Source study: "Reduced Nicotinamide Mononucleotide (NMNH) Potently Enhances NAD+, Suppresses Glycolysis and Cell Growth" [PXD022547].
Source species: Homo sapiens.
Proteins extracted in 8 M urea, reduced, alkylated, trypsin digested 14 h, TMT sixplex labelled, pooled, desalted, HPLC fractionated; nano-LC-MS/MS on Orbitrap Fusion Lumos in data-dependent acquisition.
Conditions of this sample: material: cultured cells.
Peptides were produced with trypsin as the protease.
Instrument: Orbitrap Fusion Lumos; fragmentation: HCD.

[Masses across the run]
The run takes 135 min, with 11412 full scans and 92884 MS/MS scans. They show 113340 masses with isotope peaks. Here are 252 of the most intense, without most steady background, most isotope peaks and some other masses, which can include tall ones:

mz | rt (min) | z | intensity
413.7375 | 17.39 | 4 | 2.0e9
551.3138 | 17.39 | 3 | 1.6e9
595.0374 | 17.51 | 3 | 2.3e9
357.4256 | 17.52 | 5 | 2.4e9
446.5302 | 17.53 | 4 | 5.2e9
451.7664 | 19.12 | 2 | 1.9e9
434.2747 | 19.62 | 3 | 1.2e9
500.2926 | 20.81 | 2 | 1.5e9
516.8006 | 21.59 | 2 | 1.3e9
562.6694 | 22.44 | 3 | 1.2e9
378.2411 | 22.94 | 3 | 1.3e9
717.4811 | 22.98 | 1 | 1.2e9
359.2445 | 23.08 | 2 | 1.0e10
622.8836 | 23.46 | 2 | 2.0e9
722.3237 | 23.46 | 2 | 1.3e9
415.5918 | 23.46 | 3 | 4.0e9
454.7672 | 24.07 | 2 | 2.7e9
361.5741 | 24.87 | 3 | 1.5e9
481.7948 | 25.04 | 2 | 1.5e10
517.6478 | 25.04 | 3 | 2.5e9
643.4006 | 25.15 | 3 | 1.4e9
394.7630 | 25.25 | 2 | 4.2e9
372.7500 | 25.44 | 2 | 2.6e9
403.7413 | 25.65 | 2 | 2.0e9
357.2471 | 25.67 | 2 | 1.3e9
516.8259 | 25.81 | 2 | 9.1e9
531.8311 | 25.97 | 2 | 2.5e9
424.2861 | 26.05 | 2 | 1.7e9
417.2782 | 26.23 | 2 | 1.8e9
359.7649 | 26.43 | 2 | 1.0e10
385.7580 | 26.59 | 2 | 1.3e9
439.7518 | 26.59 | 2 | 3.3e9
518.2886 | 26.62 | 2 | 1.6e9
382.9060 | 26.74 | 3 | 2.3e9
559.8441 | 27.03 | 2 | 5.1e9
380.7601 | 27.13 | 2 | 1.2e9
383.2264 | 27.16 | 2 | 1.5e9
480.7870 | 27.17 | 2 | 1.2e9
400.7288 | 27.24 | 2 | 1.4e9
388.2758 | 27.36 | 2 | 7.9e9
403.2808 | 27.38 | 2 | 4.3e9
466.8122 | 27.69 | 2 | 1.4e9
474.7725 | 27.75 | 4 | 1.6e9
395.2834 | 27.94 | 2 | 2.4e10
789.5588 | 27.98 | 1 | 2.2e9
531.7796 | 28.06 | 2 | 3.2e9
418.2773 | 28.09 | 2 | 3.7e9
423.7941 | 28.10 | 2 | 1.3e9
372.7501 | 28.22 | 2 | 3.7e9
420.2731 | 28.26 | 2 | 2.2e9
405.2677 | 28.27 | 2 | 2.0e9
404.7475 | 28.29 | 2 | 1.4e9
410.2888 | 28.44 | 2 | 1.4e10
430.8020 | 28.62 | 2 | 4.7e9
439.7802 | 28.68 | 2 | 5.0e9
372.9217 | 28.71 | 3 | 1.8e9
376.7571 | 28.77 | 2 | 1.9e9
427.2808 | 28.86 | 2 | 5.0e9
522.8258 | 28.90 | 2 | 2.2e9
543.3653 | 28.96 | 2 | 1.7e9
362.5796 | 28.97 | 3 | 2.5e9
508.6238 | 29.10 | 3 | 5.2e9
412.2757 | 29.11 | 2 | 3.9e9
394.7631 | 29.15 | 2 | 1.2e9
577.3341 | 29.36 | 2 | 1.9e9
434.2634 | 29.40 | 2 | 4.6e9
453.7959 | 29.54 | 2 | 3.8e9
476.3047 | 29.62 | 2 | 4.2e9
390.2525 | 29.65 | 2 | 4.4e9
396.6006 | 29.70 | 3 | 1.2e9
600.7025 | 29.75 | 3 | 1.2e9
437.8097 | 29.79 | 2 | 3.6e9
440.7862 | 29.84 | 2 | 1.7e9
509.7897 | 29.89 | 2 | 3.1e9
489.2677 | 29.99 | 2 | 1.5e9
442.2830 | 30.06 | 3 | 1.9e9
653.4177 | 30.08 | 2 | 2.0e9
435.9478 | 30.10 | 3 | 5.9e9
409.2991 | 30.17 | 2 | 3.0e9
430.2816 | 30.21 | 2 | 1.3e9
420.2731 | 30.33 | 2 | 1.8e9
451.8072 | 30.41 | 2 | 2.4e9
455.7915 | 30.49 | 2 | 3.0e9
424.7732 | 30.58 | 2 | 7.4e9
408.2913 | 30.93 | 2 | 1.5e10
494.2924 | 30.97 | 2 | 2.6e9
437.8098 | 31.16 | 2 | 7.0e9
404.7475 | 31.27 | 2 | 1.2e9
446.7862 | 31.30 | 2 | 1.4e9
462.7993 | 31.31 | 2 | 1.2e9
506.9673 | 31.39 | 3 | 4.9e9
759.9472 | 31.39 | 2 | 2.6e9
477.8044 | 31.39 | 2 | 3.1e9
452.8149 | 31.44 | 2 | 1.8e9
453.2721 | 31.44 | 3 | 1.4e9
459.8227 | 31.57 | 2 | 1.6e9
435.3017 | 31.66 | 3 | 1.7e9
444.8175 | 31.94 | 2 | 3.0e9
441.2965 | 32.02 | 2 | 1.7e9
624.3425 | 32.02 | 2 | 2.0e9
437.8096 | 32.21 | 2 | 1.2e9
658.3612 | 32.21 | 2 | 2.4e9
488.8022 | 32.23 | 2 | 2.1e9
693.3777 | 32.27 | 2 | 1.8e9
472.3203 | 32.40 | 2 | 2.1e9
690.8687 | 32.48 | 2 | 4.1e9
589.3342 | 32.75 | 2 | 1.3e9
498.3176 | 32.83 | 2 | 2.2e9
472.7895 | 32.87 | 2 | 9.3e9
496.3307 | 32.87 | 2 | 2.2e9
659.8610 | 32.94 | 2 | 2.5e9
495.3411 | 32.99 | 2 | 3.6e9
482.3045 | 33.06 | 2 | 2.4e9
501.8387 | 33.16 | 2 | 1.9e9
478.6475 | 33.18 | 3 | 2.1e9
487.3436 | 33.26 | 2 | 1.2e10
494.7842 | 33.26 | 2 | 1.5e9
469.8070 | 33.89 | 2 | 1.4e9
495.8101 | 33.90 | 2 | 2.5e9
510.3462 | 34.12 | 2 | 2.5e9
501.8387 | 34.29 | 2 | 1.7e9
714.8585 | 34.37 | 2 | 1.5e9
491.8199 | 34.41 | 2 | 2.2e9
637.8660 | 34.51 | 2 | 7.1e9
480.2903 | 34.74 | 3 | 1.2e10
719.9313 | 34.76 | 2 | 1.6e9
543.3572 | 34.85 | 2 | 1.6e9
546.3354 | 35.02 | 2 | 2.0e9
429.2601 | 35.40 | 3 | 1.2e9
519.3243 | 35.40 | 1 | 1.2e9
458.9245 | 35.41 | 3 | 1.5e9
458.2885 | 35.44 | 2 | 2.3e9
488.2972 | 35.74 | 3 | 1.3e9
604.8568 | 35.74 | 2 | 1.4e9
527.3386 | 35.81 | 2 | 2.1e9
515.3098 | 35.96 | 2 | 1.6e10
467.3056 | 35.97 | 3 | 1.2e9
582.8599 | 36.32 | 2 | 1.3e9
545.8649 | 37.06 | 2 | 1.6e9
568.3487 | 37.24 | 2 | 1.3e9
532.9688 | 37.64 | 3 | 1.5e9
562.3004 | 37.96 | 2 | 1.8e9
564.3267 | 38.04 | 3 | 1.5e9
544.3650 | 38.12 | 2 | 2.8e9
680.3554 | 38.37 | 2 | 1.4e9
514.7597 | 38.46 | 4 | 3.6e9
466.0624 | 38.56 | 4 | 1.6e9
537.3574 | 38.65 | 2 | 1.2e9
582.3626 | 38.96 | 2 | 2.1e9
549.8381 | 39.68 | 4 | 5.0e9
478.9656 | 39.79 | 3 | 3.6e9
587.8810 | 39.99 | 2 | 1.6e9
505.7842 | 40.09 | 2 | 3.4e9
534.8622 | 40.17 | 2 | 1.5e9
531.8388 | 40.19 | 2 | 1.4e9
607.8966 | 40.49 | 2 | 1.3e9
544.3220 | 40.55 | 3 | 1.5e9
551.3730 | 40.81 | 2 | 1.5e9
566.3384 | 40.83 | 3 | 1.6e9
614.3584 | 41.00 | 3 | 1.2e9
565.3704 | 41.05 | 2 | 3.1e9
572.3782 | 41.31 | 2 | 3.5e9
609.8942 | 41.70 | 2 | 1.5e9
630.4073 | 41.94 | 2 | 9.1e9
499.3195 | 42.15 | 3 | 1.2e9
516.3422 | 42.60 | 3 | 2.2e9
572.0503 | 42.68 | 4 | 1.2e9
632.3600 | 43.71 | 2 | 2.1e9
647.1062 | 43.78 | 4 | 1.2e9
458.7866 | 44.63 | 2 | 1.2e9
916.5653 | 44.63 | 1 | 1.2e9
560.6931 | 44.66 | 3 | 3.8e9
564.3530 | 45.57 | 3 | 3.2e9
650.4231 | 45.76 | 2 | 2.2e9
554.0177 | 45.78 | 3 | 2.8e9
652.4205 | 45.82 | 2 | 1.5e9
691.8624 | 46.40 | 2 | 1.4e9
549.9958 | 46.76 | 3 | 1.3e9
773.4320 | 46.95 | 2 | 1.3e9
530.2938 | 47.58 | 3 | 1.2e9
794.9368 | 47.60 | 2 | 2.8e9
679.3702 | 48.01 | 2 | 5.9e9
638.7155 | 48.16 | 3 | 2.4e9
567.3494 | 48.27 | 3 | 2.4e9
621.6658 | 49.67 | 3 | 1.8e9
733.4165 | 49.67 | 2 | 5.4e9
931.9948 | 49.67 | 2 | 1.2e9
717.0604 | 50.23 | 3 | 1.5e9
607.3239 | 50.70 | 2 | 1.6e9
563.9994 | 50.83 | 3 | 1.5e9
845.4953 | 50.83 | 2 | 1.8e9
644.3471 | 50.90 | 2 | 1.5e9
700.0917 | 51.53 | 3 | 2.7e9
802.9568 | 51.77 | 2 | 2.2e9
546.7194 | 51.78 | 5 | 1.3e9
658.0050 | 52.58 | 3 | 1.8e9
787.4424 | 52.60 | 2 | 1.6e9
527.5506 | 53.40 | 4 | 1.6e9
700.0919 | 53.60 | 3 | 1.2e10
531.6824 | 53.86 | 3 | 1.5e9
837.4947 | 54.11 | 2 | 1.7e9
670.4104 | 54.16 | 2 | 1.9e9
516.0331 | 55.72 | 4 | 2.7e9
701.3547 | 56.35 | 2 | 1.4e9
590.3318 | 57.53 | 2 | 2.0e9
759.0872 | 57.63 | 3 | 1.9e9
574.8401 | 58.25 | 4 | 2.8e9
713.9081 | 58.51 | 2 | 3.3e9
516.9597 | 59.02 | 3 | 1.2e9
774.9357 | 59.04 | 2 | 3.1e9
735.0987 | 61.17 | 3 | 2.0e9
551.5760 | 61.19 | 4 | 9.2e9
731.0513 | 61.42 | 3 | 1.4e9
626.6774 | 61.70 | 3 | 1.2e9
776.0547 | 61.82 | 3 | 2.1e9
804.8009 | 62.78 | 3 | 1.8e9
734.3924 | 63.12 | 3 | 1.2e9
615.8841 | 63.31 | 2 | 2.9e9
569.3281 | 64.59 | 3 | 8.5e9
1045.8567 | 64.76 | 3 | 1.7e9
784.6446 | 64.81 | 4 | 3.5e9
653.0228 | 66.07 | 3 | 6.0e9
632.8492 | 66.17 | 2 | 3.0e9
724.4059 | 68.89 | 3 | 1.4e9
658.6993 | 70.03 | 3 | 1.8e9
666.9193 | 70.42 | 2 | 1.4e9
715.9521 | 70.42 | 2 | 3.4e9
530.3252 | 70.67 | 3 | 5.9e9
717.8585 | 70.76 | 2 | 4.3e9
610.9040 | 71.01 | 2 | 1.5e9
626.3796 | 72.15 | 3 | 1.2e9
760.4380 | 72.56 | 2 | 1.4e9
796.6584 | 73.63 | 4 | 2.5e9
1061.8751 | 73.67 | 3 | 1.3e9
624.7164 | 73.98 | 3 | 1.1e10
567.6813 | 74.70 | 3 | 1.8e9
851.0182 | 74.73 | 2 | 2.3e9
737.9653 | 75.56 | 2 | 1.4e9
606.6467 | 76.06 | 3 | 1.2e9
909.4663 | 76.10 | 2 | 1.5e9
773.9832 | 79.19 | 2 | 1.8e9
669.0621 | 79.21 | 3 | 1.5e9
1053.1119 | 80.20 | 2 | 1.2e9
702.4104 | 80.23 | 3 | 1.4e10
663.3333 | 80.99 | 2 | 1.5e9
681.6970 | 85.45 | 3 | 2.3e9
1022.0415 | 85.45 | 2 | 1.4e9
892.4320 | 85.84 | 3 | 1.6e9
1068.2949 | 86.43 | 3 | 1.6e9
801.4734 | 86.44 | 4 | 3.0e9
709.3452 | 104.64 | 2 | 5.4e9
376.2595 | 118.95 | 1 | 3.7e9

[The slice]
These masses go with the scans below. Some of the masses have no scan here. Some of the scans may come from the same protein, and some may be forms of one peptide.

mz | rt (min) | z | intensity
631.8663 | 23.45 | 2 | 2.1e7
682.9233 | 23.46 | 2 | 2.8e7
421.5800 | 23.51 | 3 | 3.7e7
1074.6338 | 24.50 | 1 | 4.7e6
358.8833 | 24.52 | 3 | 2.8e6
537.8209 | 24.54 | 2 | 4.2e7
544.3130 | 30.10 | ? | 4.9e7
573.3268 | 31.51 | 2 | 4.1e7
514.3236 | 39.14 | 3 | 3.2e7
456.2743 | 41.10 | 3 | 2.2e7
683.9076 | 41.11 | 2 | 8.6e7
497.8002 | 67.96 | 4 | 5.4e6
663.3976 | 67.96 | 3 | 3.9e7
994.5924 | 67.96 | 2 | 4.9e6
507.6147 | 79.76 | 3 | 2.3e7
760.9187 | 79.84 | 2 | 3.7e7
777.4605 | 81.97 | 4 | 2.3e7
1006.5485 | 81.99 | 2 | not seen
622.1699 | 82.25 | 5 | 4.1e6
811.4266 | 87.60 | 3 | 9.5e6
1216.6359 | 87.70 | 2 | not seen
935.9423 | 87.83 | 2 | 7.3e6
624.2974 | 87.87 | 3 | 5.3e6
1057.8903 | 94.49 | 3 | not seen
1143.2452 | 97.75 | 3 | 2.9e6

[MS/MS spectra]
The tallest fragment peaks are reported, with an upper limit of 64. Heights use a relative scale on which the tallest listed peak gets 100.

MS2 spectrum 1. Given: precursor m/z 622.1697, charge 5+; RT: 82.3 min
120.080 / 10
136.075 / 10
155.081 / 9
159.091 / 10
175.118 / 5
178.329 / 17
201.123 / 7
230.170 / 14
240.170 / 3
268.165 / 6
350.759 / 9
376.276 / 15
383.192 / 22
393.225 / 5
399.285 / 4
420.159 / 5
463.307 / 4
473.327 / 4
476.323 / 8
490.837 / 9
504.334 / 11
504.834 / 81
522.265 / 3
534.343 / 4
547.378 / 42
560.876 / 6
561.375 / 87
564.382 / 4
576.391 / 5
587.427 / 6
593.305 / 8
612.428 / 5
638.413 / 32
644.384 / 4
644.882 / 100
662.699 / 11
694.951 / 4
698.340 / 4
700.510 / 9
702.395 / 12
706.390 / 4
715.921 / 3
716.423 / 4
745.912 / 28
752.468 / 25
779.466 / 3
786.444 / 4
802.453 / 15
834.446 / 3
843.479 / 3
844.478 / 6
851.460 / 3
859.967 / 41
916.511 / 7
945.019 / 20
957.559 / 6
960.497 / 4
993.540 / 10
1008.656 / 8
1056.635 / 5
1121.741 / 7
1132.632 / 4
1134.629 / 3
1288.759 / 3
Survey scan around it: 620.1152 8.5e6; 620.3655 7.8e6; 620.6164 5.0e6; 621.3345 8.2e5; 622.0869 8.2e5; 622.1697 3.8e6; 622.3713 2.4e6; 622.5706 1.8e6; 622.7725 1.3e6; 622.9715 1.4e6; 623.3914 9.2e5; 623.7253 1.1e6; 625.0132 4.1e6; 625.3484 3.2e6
Assignment: [TMT6plex]-K[TMT6plex]LPPGGIPGIDLSDPK[TMT6plex]QLAEFAR
Certainty: very strong, 99%
Protein: Transcriptional repressor protein YY1 (YY1, P25490) (or a close relative)
Fragment assignments:
- 120.080: imm F
- 155.081: int PG
- 175.118: y1
- 201.123: int LS
- 230.170: intact tag
- 268.165: int GIP
- 350.759: b2++
- 383.192: int PGID
- 393.225: y3
- 399.285: b3++
- 476.323: b5++
- 504.834: b6++
- 522.265: y4
- 561.375: b7++
- 587.427: b1
- 593.305: y5
- 638.413: b9++
- 644.882: y9++
- 662.699: y16+++
- 694.951: b10++
- 700.510: b2
- 702.395: y10++
- 706.390: y6
- 745.912: y11++
- 752.468: b11++
- 802.453: y12++
- 834.446: y7
- 851.460: y13-NH3++
- 859.967: y13++
- 916.511: y14++
- 945.019: y15++
- 993.540: y16++
- 1008.656: b6
- 1121.741: b7
- 1288.759: y9

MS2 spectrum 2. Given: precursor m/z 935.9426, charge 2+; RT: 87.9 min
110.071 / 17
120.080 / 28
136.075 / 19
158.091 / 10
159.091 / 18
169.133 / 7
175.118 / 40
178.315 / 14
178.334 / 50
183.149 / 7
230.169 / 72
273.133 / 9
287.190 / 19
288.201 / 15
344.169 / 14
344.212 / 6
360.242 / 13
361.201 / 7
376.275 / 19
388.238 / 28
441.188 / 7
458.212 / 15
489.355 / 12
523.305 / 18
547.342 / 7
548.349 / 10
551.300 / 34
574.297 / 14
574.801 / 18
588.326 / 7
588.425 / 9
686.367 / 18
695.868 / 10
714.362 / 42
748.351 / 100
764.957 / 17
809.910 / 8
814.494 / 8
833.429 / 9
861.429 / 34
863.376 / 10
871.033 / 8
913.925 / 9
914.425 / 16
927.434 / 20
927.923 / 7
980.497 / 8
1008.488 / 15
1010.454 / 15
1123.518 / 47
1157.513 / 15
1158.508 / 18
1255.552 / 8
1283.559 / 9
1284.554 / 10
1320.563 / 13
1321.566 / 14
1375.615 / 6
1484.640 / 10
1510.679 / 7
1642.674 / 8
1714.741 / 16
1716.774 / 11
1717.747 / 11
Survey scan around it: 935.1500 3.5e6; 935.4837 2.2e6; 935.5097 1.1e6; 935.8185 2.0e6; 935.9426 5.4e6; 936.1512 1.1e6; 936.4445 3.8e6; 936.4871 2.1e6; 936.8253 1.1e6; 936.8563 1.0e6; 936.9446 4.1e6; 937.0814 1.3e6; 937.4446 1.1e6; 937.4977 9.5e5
Assignment: [TMT6plex]-GTYYFFDC[Carbamidomethyl]LNWR
Certainty: very strong, 99%
Protein: CCR4-NOT transcription complex subunit 2 (CNOT2, Q9NZN8)
Fragment assignments:
- 120.080: imm F
- 136.075: imm Y
- 158.091: y1-NH3
- 159.091: imm W
- 175.118: y1
- 230.169: intact tag
- 287.190: b1
- 344.169: y2-NH3
- 360.242: a2
- 388.238: b2
- 458.212: y3-NH3
- 523.305: a3
- 551.300: b3
- 588.326: y4
- 686.367: a4
- 714.362: b4
- 748.351: y5
- 833.429: a5
- 861.429: b5
- 863.376: y6
- 980.497: a6
- 1008.488: b6
- 1010.454: y7
- 1123.518: b7
- 1157.513: y8
- 1158.508: y8 13C
- 1255.552: a8
- 1283.559: b8
- 1284.554: b8 13C
- 1320.563: y9
- 1321.566: y9 13C
- 1510.679: b10

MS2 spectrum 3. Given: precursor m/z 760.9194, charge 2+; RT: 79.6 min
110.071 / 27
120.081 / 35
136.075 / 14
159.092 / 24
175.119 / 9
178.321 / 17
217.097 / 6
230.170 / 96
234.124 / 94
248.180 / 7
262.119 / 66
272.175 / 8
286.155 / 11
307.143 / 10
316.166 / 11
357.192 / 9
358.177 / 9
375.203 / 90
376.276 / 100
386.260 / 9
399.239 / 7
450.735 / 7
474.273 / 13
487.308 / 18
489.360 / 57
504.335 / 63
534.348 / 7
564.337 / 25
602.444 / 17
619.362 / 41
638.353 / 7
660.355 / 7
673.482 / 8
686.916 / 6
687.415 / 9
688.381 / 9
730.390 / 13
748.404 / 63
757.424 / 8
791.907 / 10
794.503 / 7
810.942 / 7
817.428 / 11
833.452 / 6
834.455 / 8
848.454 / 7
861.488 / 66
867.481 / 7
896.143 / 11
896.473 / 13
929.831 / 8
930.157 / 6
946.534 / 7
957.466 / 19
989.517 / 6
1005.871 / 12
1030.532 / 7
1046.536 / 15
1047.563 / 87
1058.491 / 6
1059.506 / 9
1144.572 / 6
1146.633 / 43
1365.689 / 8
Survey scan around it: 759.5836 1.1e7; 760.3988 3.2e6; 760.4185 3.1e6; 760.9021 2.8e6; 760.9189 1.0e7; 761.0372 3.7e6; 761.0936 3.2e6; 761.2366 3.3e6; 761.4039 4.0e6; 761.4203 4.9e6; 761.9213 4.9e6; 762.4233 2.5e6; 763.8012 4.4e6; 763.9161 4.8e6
Assignment: NFIVWLEDQK[TMT6plex]
Certainty: very strong, 99%
Protein: RNA transcription, translation and transport factor protein (RTRAF, Q9Y224)
Fragment assignments:
- 120.081: imm F
- 159.092: imm W
- 230.170: intact tag
- 234.124: a2
- 262.119: b2
- 286.155: int VW
- 357.192: b3-H2O
- 358.177: b3-NH3
- 375.203: b3
- 376.276: y1
- 399.239: int IVW
- 474.273: b4
- 487.308: y2-NH3
- 504.335: y2
- 619.362: y3
- 660.355: b5
- 730.390: y4-H2O
- 748.404: y4
- 861.488: y5
- 1030.532: y6-NH3
- 1047.563: y6
- 1146.633: y7

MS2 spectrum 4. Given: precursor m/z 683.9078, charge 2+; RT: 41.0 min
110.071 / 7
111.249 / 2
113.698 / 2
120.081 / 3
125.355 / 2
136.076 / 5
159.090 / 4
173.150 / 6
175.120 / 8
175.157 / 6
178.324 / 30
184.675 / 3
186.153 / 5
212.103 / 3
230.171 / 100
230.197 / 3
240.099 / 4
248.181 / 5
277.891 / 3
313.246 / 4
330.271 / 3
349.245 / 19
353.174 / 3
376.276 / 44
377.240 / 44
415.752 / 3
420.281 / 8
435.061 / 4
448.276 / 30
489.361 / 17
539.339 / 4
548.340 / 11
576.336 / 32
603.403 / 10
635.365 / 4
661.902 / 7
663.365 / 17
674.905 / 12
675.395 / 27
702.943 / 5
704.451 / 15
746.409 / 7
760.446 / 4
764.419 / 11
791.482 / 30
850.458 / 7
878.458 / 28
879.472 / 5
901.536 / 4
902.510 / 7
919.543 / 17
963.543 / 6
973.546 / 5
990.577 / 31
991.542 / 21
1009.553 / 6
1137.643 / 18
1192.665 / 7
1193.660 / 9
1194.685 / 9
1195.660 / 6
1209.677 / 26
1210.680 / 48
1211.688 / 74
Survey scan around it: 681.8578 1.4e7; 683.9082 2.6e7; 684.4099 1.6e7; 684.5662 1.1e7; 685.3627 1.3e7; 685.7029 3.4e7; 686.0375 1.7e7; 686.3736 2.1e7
Assignment: [TMT6plex]-FAQSTNLK[TMT6plex]
Certainty: very strong, 99%
Protein: Transcriptional repressor protein YY1 (YY1, P25490) (or a close relative)
Fragment assignments:
- 120.081: imm F
- 230.171: intact tag
- 349.245: a1
- 376.276: y1
- 377.240: b1
- 420.281: a2
- 448.276: b2
- 489.361: y2
- 548.340: a3
- 576.336: b3
- 603.403: y3
- 663.365: b4
- 674.905: precursor-H2O++
- 675.395: precursor-NH3++
- 704.451: y4
- 746.409: b5-H2O
- 764.419: b5
- 791.482: y5
- 850.458: a6
- 878.458: b6
- 901.536: y6-H2O
- 902.510: y6-NH3
- 919.543: y6
- 963.543: a7
- 990.577: y7
- 991.542: b7

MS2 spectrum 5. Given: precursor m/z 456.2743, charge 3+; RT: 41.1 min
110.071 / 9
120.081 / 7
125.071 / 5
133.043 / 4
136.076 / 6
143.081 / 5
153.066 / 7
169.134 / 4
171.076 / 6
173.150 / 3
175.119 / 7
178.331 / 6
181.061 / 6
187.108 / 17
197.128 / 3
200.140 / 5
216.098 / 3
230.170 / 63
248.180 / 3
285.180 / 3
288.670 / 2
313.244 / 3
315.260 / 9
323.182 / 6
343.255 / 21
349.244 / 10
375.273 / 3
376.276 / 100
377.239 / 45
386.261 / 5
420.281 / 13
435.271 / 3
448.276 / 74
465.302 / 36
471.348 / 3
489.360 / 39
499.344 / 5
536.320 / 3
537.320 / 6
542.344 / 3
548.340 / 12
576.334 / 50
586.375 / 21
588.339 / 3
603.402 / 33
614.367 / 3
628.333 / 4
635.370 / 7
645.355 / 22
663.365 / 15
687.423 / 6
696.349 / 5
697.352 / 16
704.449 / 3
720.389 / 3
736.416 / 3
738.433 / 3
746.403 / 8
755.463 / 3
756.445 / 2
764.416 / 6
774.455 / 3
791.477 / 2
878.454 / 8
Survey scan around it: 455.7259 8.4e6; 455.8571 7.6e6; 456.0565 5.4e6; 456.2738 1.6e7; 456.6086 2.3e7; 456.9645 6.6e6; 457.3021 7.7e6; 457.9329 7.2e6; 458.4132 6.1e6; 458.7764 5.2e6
The same neutral mass as scan 4, in a different charge state and at about the same time. Shared peaks include scan 4's b4, b5, b6, y1, y2, y3, y4 and y5.
Assignment: [TMT6plex]-FAQSTNLK[TMT6plex]
Certainty: very strong, 99%
Protein: Transcriptional repressor protein YY1 (YY1, P25490) (or a close relative)
Fragment assignments:
- 120.081: imm F
- 216.098: int QS
- 230.170: intact tag
- 349.244: a1
- 376.276: y1
- 377.239: b1
- 420.281: a2
- 448.276: b2
- 471.348: y2-H2O
- 489.360: y2
- 548.340: a3
- 576.334: b3
- 586.375: y3-NH3
- 603.402: y3
- 635.370: a4
- 645.355: b4-H2O
- 663.365: b4
- 687.423: y4-NH3
- 704.449: y4
- 736.416: a5
- 746.403: b5-H2O
- 764.416: b5
- 774.455: y5-NH3
- 791.477: y5
- 878.454: b6

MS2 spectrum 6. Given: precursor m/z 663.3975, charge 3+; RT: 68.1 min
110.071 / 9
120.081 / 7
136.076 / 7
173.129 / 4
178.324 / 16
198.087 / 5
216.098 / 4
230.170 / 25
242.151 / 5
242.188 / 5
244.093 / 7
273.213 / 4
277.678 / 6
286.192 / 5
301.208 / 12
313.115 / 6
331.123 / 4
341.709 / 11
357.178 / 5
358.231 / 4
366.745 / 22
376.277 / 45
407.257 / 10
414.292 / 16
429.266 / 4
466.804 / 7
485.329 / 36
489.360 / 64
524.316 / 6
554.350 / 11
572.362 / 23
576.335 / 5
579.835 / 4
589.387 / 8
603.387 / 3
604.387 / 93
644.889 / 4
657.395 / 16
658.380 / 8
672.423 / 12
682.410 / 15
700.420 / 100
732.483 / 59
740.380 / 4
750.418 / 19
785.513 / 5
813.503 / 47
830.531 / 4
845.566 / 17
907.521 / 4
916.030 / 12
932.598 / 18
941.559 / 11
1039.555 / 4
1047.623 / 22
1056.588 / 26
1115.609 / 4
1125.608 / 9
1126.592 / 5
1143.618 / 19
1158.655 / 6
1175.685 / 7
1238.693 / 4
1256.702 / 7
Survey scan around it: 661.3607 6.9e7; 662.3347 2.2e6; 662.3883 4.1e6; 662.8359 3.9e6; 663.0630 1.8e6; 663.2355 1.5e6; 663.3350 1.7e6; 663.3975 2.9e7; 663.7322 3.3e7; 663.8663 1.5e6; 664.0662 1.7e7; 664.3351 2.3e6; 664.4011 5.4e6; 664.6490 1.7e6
Assignment: [TMT6plex]-AGLAASLQLTETQVK[TMT6plex]
Certainty: strong, 90%
Protein: Homeobox protein HMX1 (HMX1, Q9NP08)
Fragment assignments:
- 230.170: intact tag
- 242.151: int GLA
- 273.213: a1
- 301.208: b1
- 358.231: b2
- 376.277: y1
- 524.316: y7++
- 579.835: y8-NH3++
- 644.889: y9++
- 657.395: precursor-H2O+++
- 672.423: a6
- 682.410: b6-H2O
- 700.420: b6
- 785.513: a7
- 813.503: b7
- 941.559: b8
- 1047.623: y7
- 1158.655: y8-NH3
- 1175.685: y8

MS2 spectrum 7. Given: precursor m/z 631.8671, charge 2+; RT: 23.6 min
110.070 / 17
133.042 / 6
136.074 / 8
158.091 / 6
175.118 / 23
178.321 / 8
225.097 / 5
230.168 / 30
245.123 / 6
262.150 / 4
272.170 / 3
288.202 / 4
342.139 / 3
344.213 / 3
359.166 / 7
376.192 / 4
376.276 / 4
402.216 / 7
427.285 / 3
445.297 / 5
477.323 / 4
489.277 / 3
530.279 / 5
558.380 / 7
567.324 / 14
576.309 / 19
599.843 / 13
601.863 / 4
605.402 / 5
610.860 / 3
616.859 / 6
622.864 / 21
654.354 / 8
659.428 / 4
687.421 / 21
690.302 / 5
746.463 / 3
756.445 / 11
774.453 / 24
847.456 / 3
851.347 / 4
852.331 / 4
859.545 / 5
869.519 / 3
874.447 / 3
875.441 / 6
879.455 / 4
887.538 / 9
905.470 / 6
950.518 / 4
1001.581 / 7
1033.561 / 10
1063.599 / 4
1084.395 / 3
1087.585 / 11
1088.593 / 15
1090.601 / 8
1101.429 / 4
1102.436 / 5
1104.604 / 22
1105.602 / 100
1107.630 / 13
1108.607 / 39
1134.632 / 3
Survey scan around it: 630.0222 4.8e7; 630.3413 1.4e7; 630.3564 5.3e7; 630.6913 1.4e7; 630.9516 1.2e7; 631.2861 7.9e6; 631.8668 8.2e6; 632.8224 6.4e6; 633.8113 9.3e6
Assignment: [TMT6plex]-KSLESINSR
Certainty: moderate, 80%
Other possibilities: K[TMT6plex]SLESINSR [very weak, 15%]
Protein: Large ribosomal subunit protein eL30 (RPL30, P62888)
Fragment assignments, taking the likeliest candidate:
- 158.091: y1-NH3
- 175.118: y1
- 230.168: intact tag
- 245.123: y2-NH3
- 262.150: y2
- 344.213: b4++
- 359.166: y3-NH3
- 376.192: y3
- 427.285: b2-H2O
- 445.297: b2
- 489.277: y4
- 558.380: b3
- 576.309: y5
- 622.864: precursor-H2O++
- 659.428: a4
- 687.421: b4
- 746.463: a5
- 756.445: b5-H2O
- 774.453: b5
- 859.545: a6
- 869.519: b6-H2O
- 887.538: b6
- 905.470: y8
- 1001.581: b7

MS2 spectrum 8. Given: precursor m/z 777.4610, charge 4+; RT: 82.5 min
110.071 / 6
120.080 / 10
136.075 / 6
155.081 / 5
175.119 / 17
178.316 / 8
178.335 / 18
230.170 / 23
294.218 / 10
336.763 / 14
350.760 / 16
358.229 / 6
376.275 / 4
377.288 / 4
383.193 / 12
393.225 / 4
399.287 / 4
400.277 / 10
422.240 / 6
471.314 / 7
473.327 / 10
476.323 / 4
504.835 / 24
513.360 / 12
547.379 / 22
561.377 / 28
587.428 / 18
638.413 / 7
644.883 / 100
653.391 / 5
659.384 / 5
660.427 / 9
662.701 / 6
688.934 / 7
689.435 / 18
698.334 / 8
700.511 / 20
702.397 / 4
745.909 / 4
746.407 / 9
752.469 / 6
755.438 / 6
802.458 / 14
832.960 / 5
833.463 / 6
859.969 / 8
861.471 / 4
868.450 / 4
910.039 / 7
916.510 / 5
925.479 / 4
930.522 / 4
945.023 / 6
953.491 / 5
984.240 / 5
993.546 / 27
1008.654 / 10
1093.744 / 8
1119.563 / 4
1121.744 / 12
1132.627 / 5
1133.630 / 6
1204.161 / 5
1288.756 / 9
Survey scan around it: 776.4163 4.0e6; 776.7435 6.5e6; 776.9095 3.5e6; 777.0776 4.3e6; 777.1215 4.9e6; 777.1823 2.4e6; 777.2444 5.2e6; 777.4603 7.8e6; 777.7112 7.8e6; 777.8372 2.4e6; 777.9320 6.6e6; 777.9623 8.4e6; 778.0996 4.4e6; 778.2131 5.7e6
Same neutral mass as scan 1, at another charge and at about the same time. Recurring here: that scan's y10++, y11++, y12++, y13++, y14++, y15++, y16++ and y16+++.
Assignment: [TMT6plex]-K[TMT6plex]LPPGGIPGIDLSDPK[TMT6plex]QLAEFAR
Certainty: very strong, 99%
Protein: Transcriptional repressor protein YY1 (YY1, P25490) (or a close relative)
Fragment assignments:
- 120.080: imm F
- 155.081: int PG
- 175.119: y1
- 230.170: intact tag
- 294.218: b1++
- 350.760: b2++
- 383.193: int PGID
- 393.225: y3
- 399.287: b3++
- 422.240: int PPGGI
- 476.323: b5++
- 504.835: b6++
- 561.377: b7++
- 587.428: b1
- 638.413: b9++
- 644.883: y9++
- 662.701: y16+++
- 700.511: b2
- 702.397: y10++
- 745.909: y11++
- 752.469: b11++
- 802.458: y12++
- 859.969: y13++
- 910.039: b14++
- 916.510: y14++
- 945.023: y15++
- 993.546: y16++
- 1008.654: b6
- 1093.744: a7
- 1121.744: b7
- 1204.161: y21++
- 1288.756: y9

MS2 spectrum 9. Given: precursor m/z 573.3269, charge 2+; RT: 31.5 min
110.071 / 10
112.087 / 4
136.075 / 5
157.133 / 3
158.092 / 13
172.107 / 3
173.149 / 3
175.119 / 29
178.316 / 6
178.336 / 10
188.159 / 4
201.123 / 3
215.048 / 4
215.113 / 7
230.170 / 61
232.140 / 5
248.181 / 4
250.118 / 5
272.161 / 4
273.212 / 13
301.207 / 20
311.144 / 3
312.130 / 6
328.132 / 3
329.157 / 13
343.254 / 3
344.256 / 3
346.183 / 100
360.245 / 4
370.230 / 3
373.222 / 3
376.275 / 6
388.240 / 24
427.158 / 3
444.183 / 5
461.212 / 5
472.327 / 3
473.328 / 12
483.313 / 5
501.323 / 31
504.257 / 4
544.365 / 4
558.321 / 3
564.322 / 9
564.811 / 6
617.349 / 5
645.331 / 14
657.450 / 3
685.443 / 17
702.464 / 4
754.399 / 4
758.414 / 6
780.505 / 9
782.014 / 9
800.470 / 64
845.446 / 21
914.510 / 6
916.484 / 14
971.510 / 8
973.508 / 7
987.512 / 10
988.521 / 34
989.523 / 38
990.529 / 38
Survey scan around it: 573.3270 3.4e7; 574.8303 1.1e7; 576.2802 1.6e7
Assignment: [TMT6plex]-ASIAIDNGR
Certainty: very strong, 99%
Protein: Zinc finger CCHC-type and RNA-binding motif-containing protein 1 (ZCRB1, Q8TBF4)
Fragment assignments:
- 112.087: imm R-NH3
- 158.092: y1-NH3
- 175.119: y1
- 201.123: int SI
- 215.113: y2-NH3
- 230.170: intact tag
- 232.140: y2
- 272.161: int SIA
- 273.212: a1
- 301.207: b1
- 329.157: y3-NH3
- 346.183: y3
- 360.245: a2
- 370.230: b2-H2O
- 388.240: b2
- 444.183: y4-NH3
- 461.212: y4
- 473.328: a3
- 483.313: b3-H2O
- 501.323: b3
- 564.322: precursor-H2O++
- 564.811: precursor-NH3++
- 645.331: y6
- 657.450: a5
- 685.443: b5
- 758.414: y7
- 800.470: b6
- 845.446: y8
- 914.510: b7

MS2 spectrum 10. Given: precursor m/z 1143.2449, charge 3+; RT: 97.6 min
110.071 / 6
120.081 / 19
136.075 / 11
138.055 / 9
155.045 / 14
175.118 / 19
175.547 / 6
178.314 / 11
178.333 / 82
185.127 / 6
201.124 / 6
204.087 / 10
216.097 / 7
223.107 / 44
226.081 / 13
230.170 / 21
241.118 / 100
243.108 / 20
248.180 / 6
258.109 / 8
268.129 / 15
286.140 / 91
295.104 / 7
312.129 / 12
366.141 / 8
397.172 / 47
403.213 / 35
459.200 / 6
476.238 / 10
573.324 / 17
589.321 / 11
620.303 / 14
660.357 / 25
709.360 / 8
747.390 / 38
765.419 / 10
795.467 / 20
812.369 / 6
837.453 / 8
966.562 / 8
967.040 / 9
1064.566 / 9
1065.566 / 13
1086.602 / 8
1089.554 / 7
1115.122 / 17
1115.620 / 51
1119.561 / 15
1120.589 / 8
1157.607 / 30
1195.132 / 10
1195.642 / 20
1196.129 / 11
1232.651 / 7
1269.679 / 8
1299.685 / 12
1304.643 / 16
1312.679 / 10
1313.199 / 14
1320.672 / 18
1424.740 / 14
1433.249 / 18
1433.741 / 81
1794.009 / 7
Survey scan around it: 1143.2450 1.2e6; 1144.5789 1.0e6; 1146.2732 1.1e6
Assignment: [TMT6plex]-DMLASPSTSGQLSQFGASLYGQQSALGLPMR
Certainty: strong, 90%
Protein: CCR4-NOT transcription complex subunit 2 (CNOT2, Q9NZN8)
Fragment assignments:
- 120.081: imm F
- 136.075: imm Y
- 175.118: y1
- 216.097: int GAS
- 230.170: intact tag
- 268.129: int PST-H2O
- 286.140: int PST
- 403.213: y3
- 476.238: b2
- 573.324: y5
- 589.321: b3
- 660.357: b4
- 747.390: b5
- 1119.561: b9
- 1157.607: y11
- 1304.643: b11
- 1320.672: y12
- 1433.741: y13

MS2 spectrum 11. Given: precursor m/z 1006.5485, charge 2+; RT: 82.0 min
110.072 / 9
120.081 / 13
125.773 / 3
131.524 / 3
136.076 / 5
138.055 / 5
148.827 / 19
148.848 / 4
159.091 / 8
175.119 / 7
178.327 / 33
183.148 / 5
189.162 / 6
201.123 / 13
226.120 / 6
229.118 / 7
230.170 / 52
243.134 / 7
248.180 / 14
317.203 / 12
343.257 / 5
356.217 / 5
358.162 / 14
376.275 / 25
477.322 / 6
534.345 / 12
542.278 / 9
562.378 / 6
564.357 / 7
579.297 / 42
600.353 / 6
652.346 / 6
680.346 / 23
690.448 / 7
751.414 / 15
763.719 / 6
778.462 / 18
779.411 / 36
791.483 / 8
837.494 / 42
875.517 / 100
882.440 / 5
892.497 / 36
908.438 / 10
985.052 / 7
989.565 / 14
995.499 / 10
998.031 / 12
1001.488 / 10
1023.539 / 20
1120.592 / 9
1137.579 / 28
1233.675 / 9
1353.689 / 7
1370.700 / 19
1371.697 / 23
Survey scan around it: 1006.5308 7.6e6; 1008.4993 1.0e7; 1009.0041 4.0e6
Assignment: [TMT6plex]-SFDTVIMNPPFGTK[TMT6plex]
Certainty: very strong, 99%
Protein: rRNA N(6)-adenosine-methyltransferase METTL5 (METTL5, Q9NRN9)
Fragment assignments:
- 120.081: imm F
- 201.123: int TV
- 230.170: intact tag
- 317.203: b1
- 376.275: y1
- 477.322: y2
- 534.345: y3
- 579.297: b3
- 652.346: a4
- 680.346: b4
- 751.414: a5
- 778.462: y5
- 779.411: b5
- 875.517: y6
- 892.497: b6
- 989.565: y7
- 998.031: precursor-NH3++
- 1023.539: b7
- 1120.592: y8
- 1137.579: b8
- 1233.675: y9

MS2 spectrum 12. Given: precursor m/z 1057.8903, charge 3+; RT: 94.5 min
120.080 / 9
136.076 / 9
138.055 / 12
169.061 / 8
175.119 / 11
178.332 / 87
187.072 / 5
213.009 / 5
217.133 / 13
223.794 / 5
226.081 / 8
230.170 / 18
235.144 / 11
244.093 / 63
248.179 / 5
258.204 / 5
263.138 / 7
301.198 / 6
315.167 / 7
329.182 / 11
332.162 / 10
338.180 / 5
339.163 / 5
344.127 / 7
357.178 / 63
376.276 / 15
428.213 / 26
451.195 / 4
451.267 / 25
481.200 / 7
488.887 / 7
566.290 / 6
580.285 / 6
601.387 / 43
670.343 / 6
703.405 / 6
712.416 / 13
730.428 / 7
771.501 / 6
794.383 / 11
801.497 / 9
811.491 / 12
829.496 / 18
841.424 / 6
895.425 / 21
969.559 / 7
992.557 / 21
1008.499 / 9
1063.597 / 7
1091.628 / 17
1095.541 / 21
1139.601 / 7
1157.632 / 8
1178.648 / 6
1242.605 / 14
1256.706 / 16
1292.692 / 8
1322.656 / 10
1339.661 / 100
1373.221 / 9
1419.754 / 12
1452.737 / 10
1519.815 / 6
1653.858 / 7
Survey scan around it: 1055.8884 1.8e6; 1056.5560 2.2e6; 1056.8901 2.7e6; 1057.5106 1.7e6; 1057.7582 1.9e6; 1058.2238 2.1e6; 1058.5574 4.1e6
Assignment: [Acetyl]-SGGLAPSK[TMT6plex]STVYVSNLPFSLTNNDLYR
Certainty: very strong, 99%
Protein: Zinc finger CCHC-type and RNA-binding motif-containing protein 1 (ZCRB1, Q8TBF4)
Fragment assignments:
- 120.080: imm F
- 136.076: imm Y
- 169.061: b2-H2O
- 175.119: y1
- 187.072: b2
- 226.081: b3-H2O
- 230.170: intact tag
- 235.144: int VY-CO
- 244.093: b3
- 263.138: int VY
- 315.167: int SNL
- 329.182: a4
- 332.162: y5-NH3++
- 338.180: y2
- 339.163: b4-H2O
- 357.178: b4
- 428.213: b5
- 451.267: y3
- 566.290: y4
- 670.343: y11++
- 730.428: int PSK[TMT6plex]ST
- 794.383: y6
- 829.496: int PSK[TMT6plex]STV
- 895.425: y7
- 969.559: b8
- 1008.499: y8
- 1095.541: y9
- 1157.632: b10
- 1242.605: y10
- 1256.706: b11
- 1322.656: y11-NH3
- 1339.661: y11
- 1419.754: b12
- 1452.737: y12

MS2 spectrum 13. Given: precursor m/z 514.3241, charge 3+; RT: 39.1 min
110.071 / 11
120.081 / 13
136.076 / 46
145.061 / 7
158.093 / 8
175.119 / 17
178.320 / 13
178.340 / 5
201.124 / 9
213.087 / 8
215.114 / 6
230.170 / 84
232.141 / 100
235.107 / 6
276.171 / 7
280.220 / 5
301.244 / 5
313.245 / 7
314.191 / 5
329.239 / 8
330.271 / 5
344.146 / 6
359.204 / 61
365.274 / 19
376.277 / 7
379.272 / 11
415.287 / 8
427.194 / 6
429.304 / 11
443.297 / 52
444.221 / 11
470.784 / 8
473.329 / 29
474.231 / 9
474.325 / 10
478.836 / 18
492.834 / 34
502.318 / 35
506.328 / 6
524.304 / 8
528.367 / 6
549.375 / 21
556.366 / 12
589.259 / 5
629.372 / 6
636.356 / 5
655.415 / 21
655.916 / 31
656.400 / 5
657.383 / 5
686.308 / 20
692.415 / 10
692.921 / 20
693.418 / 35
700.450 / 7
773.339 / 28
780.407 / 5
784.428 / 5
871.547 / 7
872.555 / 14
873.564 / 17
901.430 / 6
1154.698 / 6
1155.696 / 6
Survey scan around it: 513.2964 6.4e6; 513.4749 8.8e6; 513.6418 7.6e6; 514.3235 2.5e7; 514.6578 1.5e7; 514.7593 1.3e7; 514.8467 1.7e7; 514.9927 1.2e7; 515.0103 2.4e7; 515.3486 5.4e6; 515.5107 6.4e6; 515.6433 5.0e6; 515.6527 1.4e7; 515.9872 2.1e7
Assignment: [TMT6plex]-K[TMT6plex]GIQVLPDGR
Certainty: very strong, 99%
Protein: CCR4-NOT transcription complex subunit 2 (CNOT2, Q9NZN8)
Fragment assignments:
- 158.093: y1-NH3
- 175.119: y1
- 215.114: y2-NH3
- 230.170: intact tag
- 232.141: y2
- 379.272: b3++
- 427.194: y4-NH3
- 443.297: b4++
- 444.221: y4
- 492.834: b5++
- 549.375: b6++
- 655.415: b8++
- 655.916: b8++ 13C
- 784.428: y7

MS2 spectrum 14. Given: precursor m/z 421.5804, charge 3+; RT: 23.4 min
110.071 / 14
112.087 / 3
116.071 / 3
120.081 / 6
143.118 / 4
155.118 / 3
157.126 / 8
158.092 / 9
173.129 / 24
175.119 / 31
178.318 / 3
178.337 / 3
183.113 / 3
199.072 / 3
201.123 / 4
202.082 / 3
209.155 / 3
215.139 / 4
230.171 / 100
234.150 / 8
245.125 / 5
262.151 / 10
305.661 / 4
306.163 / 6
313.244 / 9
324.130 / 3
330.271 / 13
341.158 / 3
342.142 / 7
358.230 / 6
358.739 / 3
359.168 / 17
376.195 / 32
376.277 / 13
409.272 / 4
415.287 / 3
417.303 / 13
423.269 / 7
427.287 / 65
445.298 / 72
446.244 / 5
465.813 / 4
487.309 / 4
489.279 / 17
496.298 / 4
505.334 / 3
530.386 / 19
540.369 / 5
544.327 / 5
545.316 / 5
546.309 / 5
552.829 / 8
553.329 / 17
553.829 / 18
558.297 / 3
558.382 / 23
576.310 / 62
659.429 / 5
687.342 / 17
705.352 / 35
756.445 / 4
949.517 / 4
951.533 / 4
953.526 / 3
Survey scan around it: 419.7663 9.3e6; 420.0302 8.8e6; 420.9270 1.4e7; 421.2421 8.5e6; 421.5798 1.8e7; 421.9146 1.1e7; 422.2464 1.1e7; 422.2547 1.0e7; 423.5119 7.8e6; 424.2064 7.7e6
Assignment: K[TMT6plex]SLESINSR
Certainty: very strong, 98%
Protein: Large ribosomal subunit protein eL30 (RPL30, P62888)
Fragment assignments:
- 112.087: imm R-NH3
- 158.092: y1-NH3
- 173.129: int SL-CO
- 175.119: y1
- 183.113: int SL-H2O
- 201.123: int SL
- 202.082: int NS
- 230.171: intact tag
- 245.125: y2-NH3
- 262.151: y2
- 330.271: a1
- 359.168: y3-NH3
- 376.195: y3
- 417.303: a2
- 427.287: b2-H2O
- 445.298: b2
- 489.279: y4
- 530.386: a3
- 540.369: b3-H2O
- 558.297: y5-H2O
- 558.382: b3
- 576.310: y5
- 687.342: y6-H2O
- 705.352: y6
- 756.445: b5-H2O

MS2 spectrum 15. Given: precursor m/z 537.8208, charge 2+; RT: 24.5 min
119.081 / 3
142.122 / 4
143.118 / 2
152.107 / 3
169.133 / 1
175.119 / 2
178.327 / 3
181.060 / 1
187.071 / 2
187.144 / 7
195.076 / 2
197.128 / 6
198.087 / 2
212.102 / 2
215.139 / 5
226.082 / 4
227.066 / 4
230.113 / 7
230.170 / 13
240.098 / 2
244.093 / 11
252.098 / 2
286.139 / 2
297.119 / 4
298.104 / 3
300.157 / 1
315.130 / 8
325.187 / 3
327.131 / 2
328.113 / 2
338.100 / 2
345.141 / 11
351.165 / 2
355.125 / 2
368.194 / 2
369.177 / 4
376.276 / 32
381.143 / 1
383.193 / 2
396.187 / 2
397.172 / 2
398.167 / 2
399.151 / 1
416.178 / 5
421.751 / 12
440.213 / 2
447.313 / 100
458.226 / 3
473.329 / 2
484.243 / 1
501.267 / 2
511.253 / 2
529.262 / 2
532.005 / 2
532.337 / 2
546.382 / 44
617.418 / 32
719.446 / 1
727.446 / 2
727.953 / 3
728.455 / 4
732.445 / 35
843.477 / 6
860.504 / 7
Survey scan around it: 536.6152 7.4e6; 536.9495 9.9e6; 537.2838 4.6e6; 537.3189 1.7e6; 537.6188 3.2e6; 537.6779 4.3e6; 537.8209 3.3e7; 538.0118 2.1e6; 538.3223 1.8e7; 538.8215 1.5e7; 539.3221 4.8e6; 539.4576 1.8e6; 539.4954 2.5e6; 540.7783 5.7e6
Assignment: LTQDAVAK[TMT6plex]
Certainty: very strong, 99%
Protein: RNA transcription, translation and transport factor protein (RTRAF, Q9Y224)
Fragment assignments:
- 187.071: int DA
- 187.144: a2
- 197.128: b2-H2O
- 212.102: int TQ-H2O
- 215.139: b2
- 230.113: int TQ
- 230.170: intact tag
- 244.093: int QD
- 286.139: int DAV
- 315.130: int QDA
- 325.187: b3-H2O
- 327.131: int TQD-H2O
- 345.141: int TQD
- 376.276: y1
- 416.178: int TQDA
- 421.751: y6-H2O++
- 440.213: b4-H2O
- 447.313: y2
- 458.226: b4
- 501.267: a5
- 511.253: b5-H2O
- 529.262: b5
- 546.382: y3
- 617.418: y4
- 732.445: y5
- 843.477: y6-NH3
- 860.504: y6

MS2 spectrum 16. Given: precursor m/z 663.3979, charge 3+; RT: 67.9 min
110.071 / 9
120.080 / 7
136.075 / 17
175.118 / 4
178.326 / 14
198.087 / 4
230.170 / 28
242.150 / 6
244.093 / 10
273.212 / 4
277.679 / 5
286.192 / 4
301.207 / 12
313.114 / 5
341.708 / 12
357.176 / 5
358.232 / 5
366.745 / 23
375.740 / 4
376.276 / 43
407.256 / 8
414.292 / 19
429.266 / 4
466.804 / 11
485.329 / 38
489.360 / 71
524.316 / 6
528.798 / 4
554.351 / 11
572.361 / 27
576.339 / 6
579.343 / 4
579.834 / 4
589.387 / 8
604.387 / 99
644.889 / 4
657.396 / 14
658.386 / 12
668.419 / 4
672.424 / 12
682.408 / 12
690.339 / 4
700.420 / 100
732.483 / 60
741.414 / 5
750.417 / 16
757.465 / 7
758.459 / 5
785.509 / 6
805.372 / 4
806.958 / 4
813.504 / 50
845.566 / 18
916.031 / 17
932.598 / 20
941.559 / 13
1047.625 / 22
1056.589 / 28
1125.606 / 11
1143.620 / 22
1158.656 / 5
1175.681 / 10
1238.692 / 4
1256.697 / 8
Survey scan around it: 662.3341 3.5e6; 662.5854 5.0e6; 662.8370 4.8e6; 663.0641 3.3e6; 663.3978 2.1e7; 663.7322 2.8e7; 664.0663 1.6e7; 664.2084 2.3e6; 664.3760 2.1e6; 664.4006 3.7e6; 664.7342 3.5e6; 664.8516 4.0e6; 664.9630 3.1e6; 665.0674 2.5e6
The same precursor as scan 6 and at about the same time. Recurring here: that scan's b6, b7, b8, y1, y7, y7++, y8 and y9++.
Assignment: [TMT6plex]-AGLAASLQLTETQVK[TMT6plex]
Certainty: strong, 90%
Protein: Homeobox protein HMX1 (HMX1, Q9NP08)
Fragment assignments:
- 230.170: intact tag
- 242.150: int GLA
- 273.212: a1
- 301.207: b1
- 358.232: b2
- 376.276: y1
- 524.316: y7++
- 579.343: y8-H2O++
- 579.834: y8-NH3++
- 644.889: y9++
- 657.396: precursor-H2O+++
- 672.424: a6
- 682.408: b6-H2O
- 700.420: b6
- 785.509: a7
- 813.504: b7
- 941.559: b8
- 1047.625: y7
- 1158.656: y8-NH3
- 1175.681: y8

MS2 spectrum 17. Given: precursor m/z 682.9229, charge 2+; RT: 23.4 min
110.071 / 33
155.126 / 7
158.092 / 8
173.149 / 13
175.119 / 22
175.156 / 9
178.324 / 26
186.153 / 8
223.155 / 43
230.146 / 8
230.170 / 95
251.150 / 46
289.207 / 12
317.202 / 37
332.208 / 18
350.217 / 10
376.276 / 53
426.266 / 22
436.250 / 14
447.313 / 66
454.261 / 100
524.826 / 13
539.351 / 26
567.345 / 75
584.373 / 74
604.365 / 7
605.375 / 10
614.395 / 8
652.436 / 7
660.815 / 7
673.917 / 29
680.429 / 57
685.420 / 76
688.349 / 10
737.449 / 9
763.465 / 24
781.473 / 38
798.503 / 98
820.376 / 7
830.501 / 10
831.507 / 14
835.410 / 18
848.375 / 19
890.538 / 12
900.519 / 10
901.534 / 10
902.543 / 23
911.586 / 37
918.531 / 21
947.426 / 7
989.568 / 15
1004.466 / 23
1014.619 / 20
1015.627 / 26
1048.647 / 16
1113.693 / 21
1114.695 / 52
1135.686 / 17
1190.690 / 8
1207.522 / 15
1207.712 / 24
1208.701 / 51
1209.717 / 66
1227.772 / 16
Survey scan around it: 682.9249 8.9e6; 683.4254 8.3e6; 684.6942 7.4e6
Assignment: [TMT6plex]-SHILTHAK[TMT6plex]
Certainty: very strong, 99%
Protein: Transcriptional repressor protein YY1 (YY1, P25490)
Fragment assignments:
- 110.071: imm H
- 223.155: int HI-CO
- 230.170: intact tag
- 251.150: int HI
- 289.207: a1
- 317.202: b1
- 376.276: y1
- 426.266: a2
- 436.250: b2-H2O
- 447.313: y2
- 454.261: b2
- 524.826: y7++
- 539.351: a3
- 567.345: b3
- 584.373: y3
- 652.436: a4
- 673.917: precursor-H2O++
- 680.429: b4
- 685.420: y4
- 763.465: b5-H2O
- 781.473: b5
- 798.503: y5
- 890.538: a6
- 900.519: b6-H2O
- 911.586: y6
- 918.531: b6
- 989.568: b7
- 1048.647: y7

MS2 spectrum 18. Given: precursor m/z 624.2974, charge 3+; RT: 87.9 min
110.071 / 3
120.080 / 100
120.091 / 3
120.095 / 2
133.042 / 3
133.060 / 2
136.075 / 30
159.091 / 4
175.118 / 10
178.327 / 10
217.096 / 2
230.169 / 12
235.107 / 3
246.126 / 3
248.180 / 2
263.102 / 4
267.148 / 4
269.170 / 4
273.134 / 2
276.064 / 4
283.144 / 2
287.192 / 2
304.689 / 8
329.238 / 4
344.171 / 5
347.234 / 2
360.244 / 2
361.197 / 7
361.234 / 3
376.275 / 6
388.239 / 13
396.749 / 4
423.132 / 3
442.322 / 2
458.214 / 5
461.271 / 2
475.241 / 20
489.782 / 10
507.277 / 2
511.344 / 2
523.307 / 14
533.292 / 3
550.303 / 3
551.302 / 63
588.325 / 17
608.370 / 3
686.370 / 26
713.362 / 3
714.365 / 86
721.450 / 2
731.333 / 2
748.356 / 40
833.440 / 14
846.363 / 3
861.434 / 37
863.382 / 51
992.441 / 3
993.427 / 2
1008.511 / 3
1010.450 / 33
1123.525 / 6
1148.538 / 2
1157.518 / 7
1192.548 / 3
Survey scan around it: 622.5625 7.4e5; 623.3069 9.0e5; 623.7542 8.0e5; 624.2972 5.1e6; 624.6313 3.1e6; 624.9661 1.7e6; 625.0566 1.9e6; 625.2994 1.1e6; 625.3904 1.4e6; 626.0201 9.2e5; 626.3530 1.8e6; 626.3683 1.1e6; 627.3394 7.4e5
Same neutral mass as scan 2, in a different charge state and at about the same time. Shared peaks include that scan's b6, b7, y1, y4, y5, y6, y7 and y8.
Assignment: [TMT6plex]-GTYYFFDC[Carbamidomethyl]LNWR
Certainty: very strong, 99%
Protein: CCR4-NOT transcription complex subunit 2 (CNOT2, Q9NZN8)
Fragment assignments:
- 120.080: imm F
- 133.042: imm C(cam)
- 136.075: imm Y
- 159.091: imm W
- 175.118: y1
- 230.169: intact tag
- 235.107: int FD-CO
- 263.102: int FD
- 276.064: int DC[Carbamidomethyl]
- 287.192: b1
- 344.171: y2-NH3
- 360.244: a2
- 361.197: y2
- 388.239: b2
- 423.132: int FDC[Carbamidomethyl]
- 458.214: y3-NH3
- 475.241: y3
- 523.307: a3
- 533.292: b3-H2O
- 551.302: b3
- 588.325: y4
- 686.370: a4
- 714.365: b4
- 731.333: y5-NH3
- 748.356: y5
- 833.440: a5
- 846.363: y6-NH3
- 861.434: b5
- 863.382: y6
- 992.441: y7-H2O
- 993.427: y7-NH3
- 1008.511: b6
- 1010.450: y7
- 1123.525: b7
- 1157.518: y8

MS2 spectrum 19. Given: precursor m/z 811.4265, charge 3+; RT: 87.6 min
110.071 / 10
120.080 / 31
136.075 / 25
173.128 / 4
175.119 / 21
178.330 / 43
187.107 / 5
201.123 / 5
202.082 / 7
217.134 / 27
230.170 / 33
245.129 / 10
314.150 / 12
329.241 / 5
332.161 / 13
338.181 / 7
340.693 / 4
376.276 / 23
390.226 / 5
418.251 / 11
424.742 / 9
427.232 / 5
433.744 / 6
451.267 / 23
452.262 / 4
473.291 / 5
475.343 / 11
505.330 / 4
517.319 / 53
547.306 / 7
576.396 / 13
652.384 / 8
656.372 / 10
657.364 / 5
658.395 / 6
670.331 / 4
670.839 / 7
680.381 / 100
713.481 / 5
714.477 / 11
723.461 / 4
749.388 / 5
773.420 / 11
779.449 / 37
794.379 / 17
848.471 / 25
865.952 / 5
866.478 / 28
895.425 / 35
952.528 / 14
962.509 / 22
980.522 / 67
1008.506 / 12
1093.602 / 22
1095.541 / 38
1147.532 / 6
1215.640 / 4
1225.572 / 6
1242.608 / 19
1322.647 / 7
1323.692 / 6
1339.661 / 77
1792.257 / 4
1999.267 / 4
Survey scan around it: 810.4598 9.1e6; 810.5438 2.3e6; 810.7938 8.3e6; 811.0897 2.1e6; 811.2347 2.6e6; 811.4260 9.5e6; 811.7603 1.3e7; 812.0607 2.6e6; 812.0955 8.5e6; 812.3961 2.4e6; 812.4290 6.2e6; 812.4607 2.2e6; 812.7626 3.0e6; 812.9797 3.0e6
Relative to scan 12, the neutral mass is about 739.39 Da lighter. Shared peaks include scan 12's y3, y6, y7, y8, y9, y10, y11 and y11++. Moved by the same mass: scan 12's b10 to 418.251 (b2 here), b11 to 517.319 (b3 here).
Assignment: [TMT6plex]-STVYVSNLPFSLTNNDLYR
Certainty: very strong, 99%
Protein: Zinc finger CCHC-type and RNA-binding motif-containing protein 1 (ZCRB1, Q8TBF4)
Fragment assignments:
- 120.080: imm F
- 136.075: imm Y
- 173.128: int TV-CO
- 175.119: y1
- 187.107: int VS
- 201.123: int TV
- 202.082: int SN
- 217.134: int PF-CO
- 230.170: intact tag
- 245.129: int PF
- 332.161: y5-NH3++
- 338.181: y2
- 418.251: b2
- 451.267: y3
- 517.319: b3
- 652.384: a4
- 670.331: y11++
- 670.839: y11++ 13C
- 680.381: b4
- 779.449: b5
- 794.379: y6
- 848.471: b6-H2O
- 866.478: b6
- 895.425: y7
- 952.528: a7
- 962.509: b7-H2O
- 980.522: b7
- 1008.506: y8
- 1093.602: b8
- 1095.541: y9
- 1225.572: y10-NH3
- 1242.608: y10
- 1322.647: y11-NH3
- 1339.661: y11

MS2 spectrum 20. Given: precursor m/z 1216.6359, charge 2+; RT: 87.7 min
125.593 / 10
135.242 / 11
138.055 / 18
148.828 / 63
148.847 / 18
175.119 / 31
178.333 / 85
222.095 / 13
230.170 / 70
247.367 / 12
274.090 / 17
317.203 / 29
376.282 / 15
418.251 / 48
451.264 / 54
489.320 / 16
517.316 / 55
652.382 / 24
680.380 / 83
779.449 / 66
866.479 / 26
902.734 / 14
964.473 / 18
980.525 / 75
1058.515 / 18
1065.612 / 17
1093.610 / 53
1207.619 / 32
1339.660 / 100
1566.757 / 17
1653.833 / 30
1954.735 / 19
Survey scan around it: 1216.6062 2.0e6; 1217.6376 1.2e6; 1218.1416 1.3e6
The same neutral mass as scan 19, in a different charge state and at about the same time. Recurring here: scan 19's b4, b5, b6, b7, b8, y1, y3 and y11.
Assignment: [TMT6plex]-STVYVSNLPFSLTNNDLYR
Certainty: very strong, 99%
Protein: Zinc finger CCHC-type and RNA-binding motif-containing protein 1 (ZCRB1, Q8TBF4)
Fragment assignments:
- 175.119: y1
- 230.170: intact tag
- 317.203: b1
- 418.251: b2
- 451.264: y3
- 489.320: a3
- 517.316: b3
- 652.382: a4
- 680.380: b4
- 779.449: b5
- 866.479: b6
- 980.525: b7
- 1065.612: a8
- 1093.610: b8
- 1207.619: precursor-H2O++
- 1339.660: y11
- 1653.833: y14

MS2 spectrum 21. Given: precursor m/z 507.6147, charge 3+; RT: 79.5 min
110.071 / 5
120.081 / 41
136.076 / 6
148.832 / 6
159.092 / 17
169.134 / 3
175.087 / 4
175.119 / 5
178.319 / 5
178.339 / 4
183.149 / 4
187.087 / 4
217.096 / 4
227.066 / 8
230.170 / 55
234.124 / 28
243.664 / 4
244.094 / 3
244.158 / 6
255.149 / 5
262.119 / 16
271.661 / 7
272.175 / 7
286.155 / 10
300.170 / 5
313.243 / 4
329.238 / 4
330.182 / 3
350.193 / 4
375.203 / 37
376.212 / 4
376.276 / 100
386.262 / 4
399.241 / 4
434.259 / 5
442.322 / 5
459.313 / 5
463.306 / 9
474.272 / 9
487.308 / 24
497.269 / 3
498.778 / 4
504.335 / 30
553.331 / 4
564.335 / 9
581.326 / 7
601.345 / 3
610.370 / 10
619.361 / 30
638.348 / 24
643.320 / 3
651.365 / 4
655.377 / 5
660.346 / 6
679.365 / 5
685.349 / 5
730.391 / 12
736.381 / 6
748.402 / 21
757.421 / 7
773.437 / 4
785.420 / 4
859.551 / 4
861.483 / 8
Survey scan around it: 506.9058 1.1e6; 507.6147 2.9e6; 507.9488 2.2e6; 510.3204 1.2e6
The same neutral mass as scan 3, in a different charge state and at about the same time. Recurring here: that scan's b3, b4, b5, y1, y2, y3, y4 and y5.
Assignment: NFIVWLEDQK[TMT6plex]
Certainty: very strong, 99%
Protein: RNA transcription, translation and transport factor protein (RTRAF, Q9Y224)
Fragment assignments:
- 120.081: imm F
- 159.092: imm W
- 230.170: intact tag
- 234.124: a2
- 244.094: int DQ
- 244.158: y2-NH3++
- 262.119: b2
- 272.175: int WL-CO
- 286.155: int VW
- 300.170: int WL
- 375.203: b3
- 376.276: y1
- 399.241: int IVW
- 474.272: b4
- 487.308: y2-NH3
- 504.335: y2
- 601.345: y3-H2O
- 619.361: y3
- 643.320: b5-NH3
- 660.346: b5
- 730.391: y4-H2O
- 748.402: y4
- 773.437: b6
- 861.483: y5

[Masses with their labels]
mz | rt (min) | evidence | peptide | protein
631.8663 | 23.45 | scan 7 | [TMT6plex]-KSLESINSR (site uncertain) | RPL30
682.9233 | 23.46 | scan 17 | [TMT6plex]-SHILTHAK[TMT6plex] | YY1
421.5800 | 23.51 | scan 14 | K[TMT6plex]SLESINSR | RPL30
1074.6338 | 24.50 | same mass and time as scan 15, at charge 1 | LTQDAVAK[TMT6plex] | RTRAF
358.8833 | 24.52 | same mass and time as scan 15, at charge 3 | LTQDAVAK[TMT6plex] | RTRAF
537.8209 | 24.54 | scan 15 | LTQDAVAK[TMT6plex] | RTRAF
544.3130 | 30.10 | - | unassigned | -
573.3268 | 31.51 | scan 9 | [TMT6plex]-ASIAIDNGR | ZCRB1
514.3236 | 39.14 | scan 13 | [TMT6plex]-K[TMT6plex]GIQVLPDGR | CNOT2
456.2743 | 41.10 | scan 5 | [TMT6plex]-FAQSTNLK[TMT6plex] | YY1 (or a close relative)
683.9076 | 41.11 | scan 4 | [TMT6plex]-FAQSTNLK[TMT6plex] | YY1 (or a close relative)
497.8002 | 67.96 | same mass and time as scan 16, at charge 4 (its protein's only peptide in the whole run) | [TMT6plex]-AGLAASLQLTETQVK[TMT6plex] | HMX1 (rests on one peptide)
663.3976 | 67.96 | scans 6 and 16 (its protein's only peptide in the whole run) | [TMT6plex]-AGLAASLQLTETQVK[TMT6plex] | HMX1 (rests on one peptide)
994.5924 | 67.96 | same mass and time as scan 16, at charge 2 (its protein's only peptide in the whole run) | [TMT6plex]-AGLAASLQLTETQVK[TMT6plex] | HMX1 (rests on one peptide)
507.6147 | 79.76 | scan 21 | NFIVWLEDQK[TMT6plex] | RTRAF
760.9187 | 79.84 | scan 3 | NFIVWLEDQK[TMT6plex] | RTRAF
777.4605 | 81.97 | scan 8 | [TMT6plex]-K[TMT6plex]LPPGGIPGIDLSDPK[TMT6plex]QLAEFAR | YY1 (or a close relative)
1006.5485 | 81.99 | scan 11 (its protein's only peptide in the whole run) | [TMT6plex]-SFDTVIMNPPFGTK[TMT6plex] | METTL5 (rests on one peptide)
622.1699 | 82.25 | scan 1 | [TMT6plex]-K[TMT6plex]LPPGGIPGIDLSDPK[TMT6plex]QLAEFAR | YY1 (or a close relative)
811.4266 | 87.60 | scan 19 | [TMT6plex]-STVYVSNLPFSLTNNDLYR | ZCRB1
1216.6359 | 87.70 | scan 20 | [TMT6plex]-STVYVSNLPFSLTNNDLYR | ZCRB1
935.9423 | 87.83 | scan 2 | [TMT6plex]-GTYYFFDC[Carbamidomethyl]LNWR | CNOT2
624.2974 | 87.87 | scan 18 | [TMT6plex]-GTYYFFDC[Carbamidomethyl]LNWR | CNOT2
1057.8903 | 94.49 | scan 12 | [Acetyl]-SGGLAPSK[TMT6plex]STVYVSNLPFSLTNNDLYR | ZCRB1
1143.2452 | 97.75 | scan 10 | [TMT6plex]-DMLASPSTSGQLSQFGASLYGQQSALGLPMR | CNOT2

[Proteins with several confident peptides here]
- Scans 1, 4, 5, 8 and 17: 3 peptides of Transcriptional repressor protein YY1 (YY1, P25490). These scans cover residues 259-281 and 394-409 of its 414 residues. 2 of the peptides could also come from a close relative.
- Scans 2, 10, 13 and 18: 3 peptides of CCR4-NOT transcription complex subunit 2 (CNOT2, Q9NZN8). These scans cover residues 57-87, 333-342 and 497-508 of its 540 residues.
- Scans 3, 15 and 21: 2 peptides of RNA transcription, translation and transport factor protein (RTRAF, Q9Y224). These scans cover residues 27-36 and 164-171 of its 244 residues.
- Scans 9, 12, 19 and 20: 3 peptides of Zinc finger CCHC-type and RNA-binding motif-containing protein 1 (ZCRB1, Q8TBF4). These scans cover residues 2-28 and 83-91 of its 217 residues.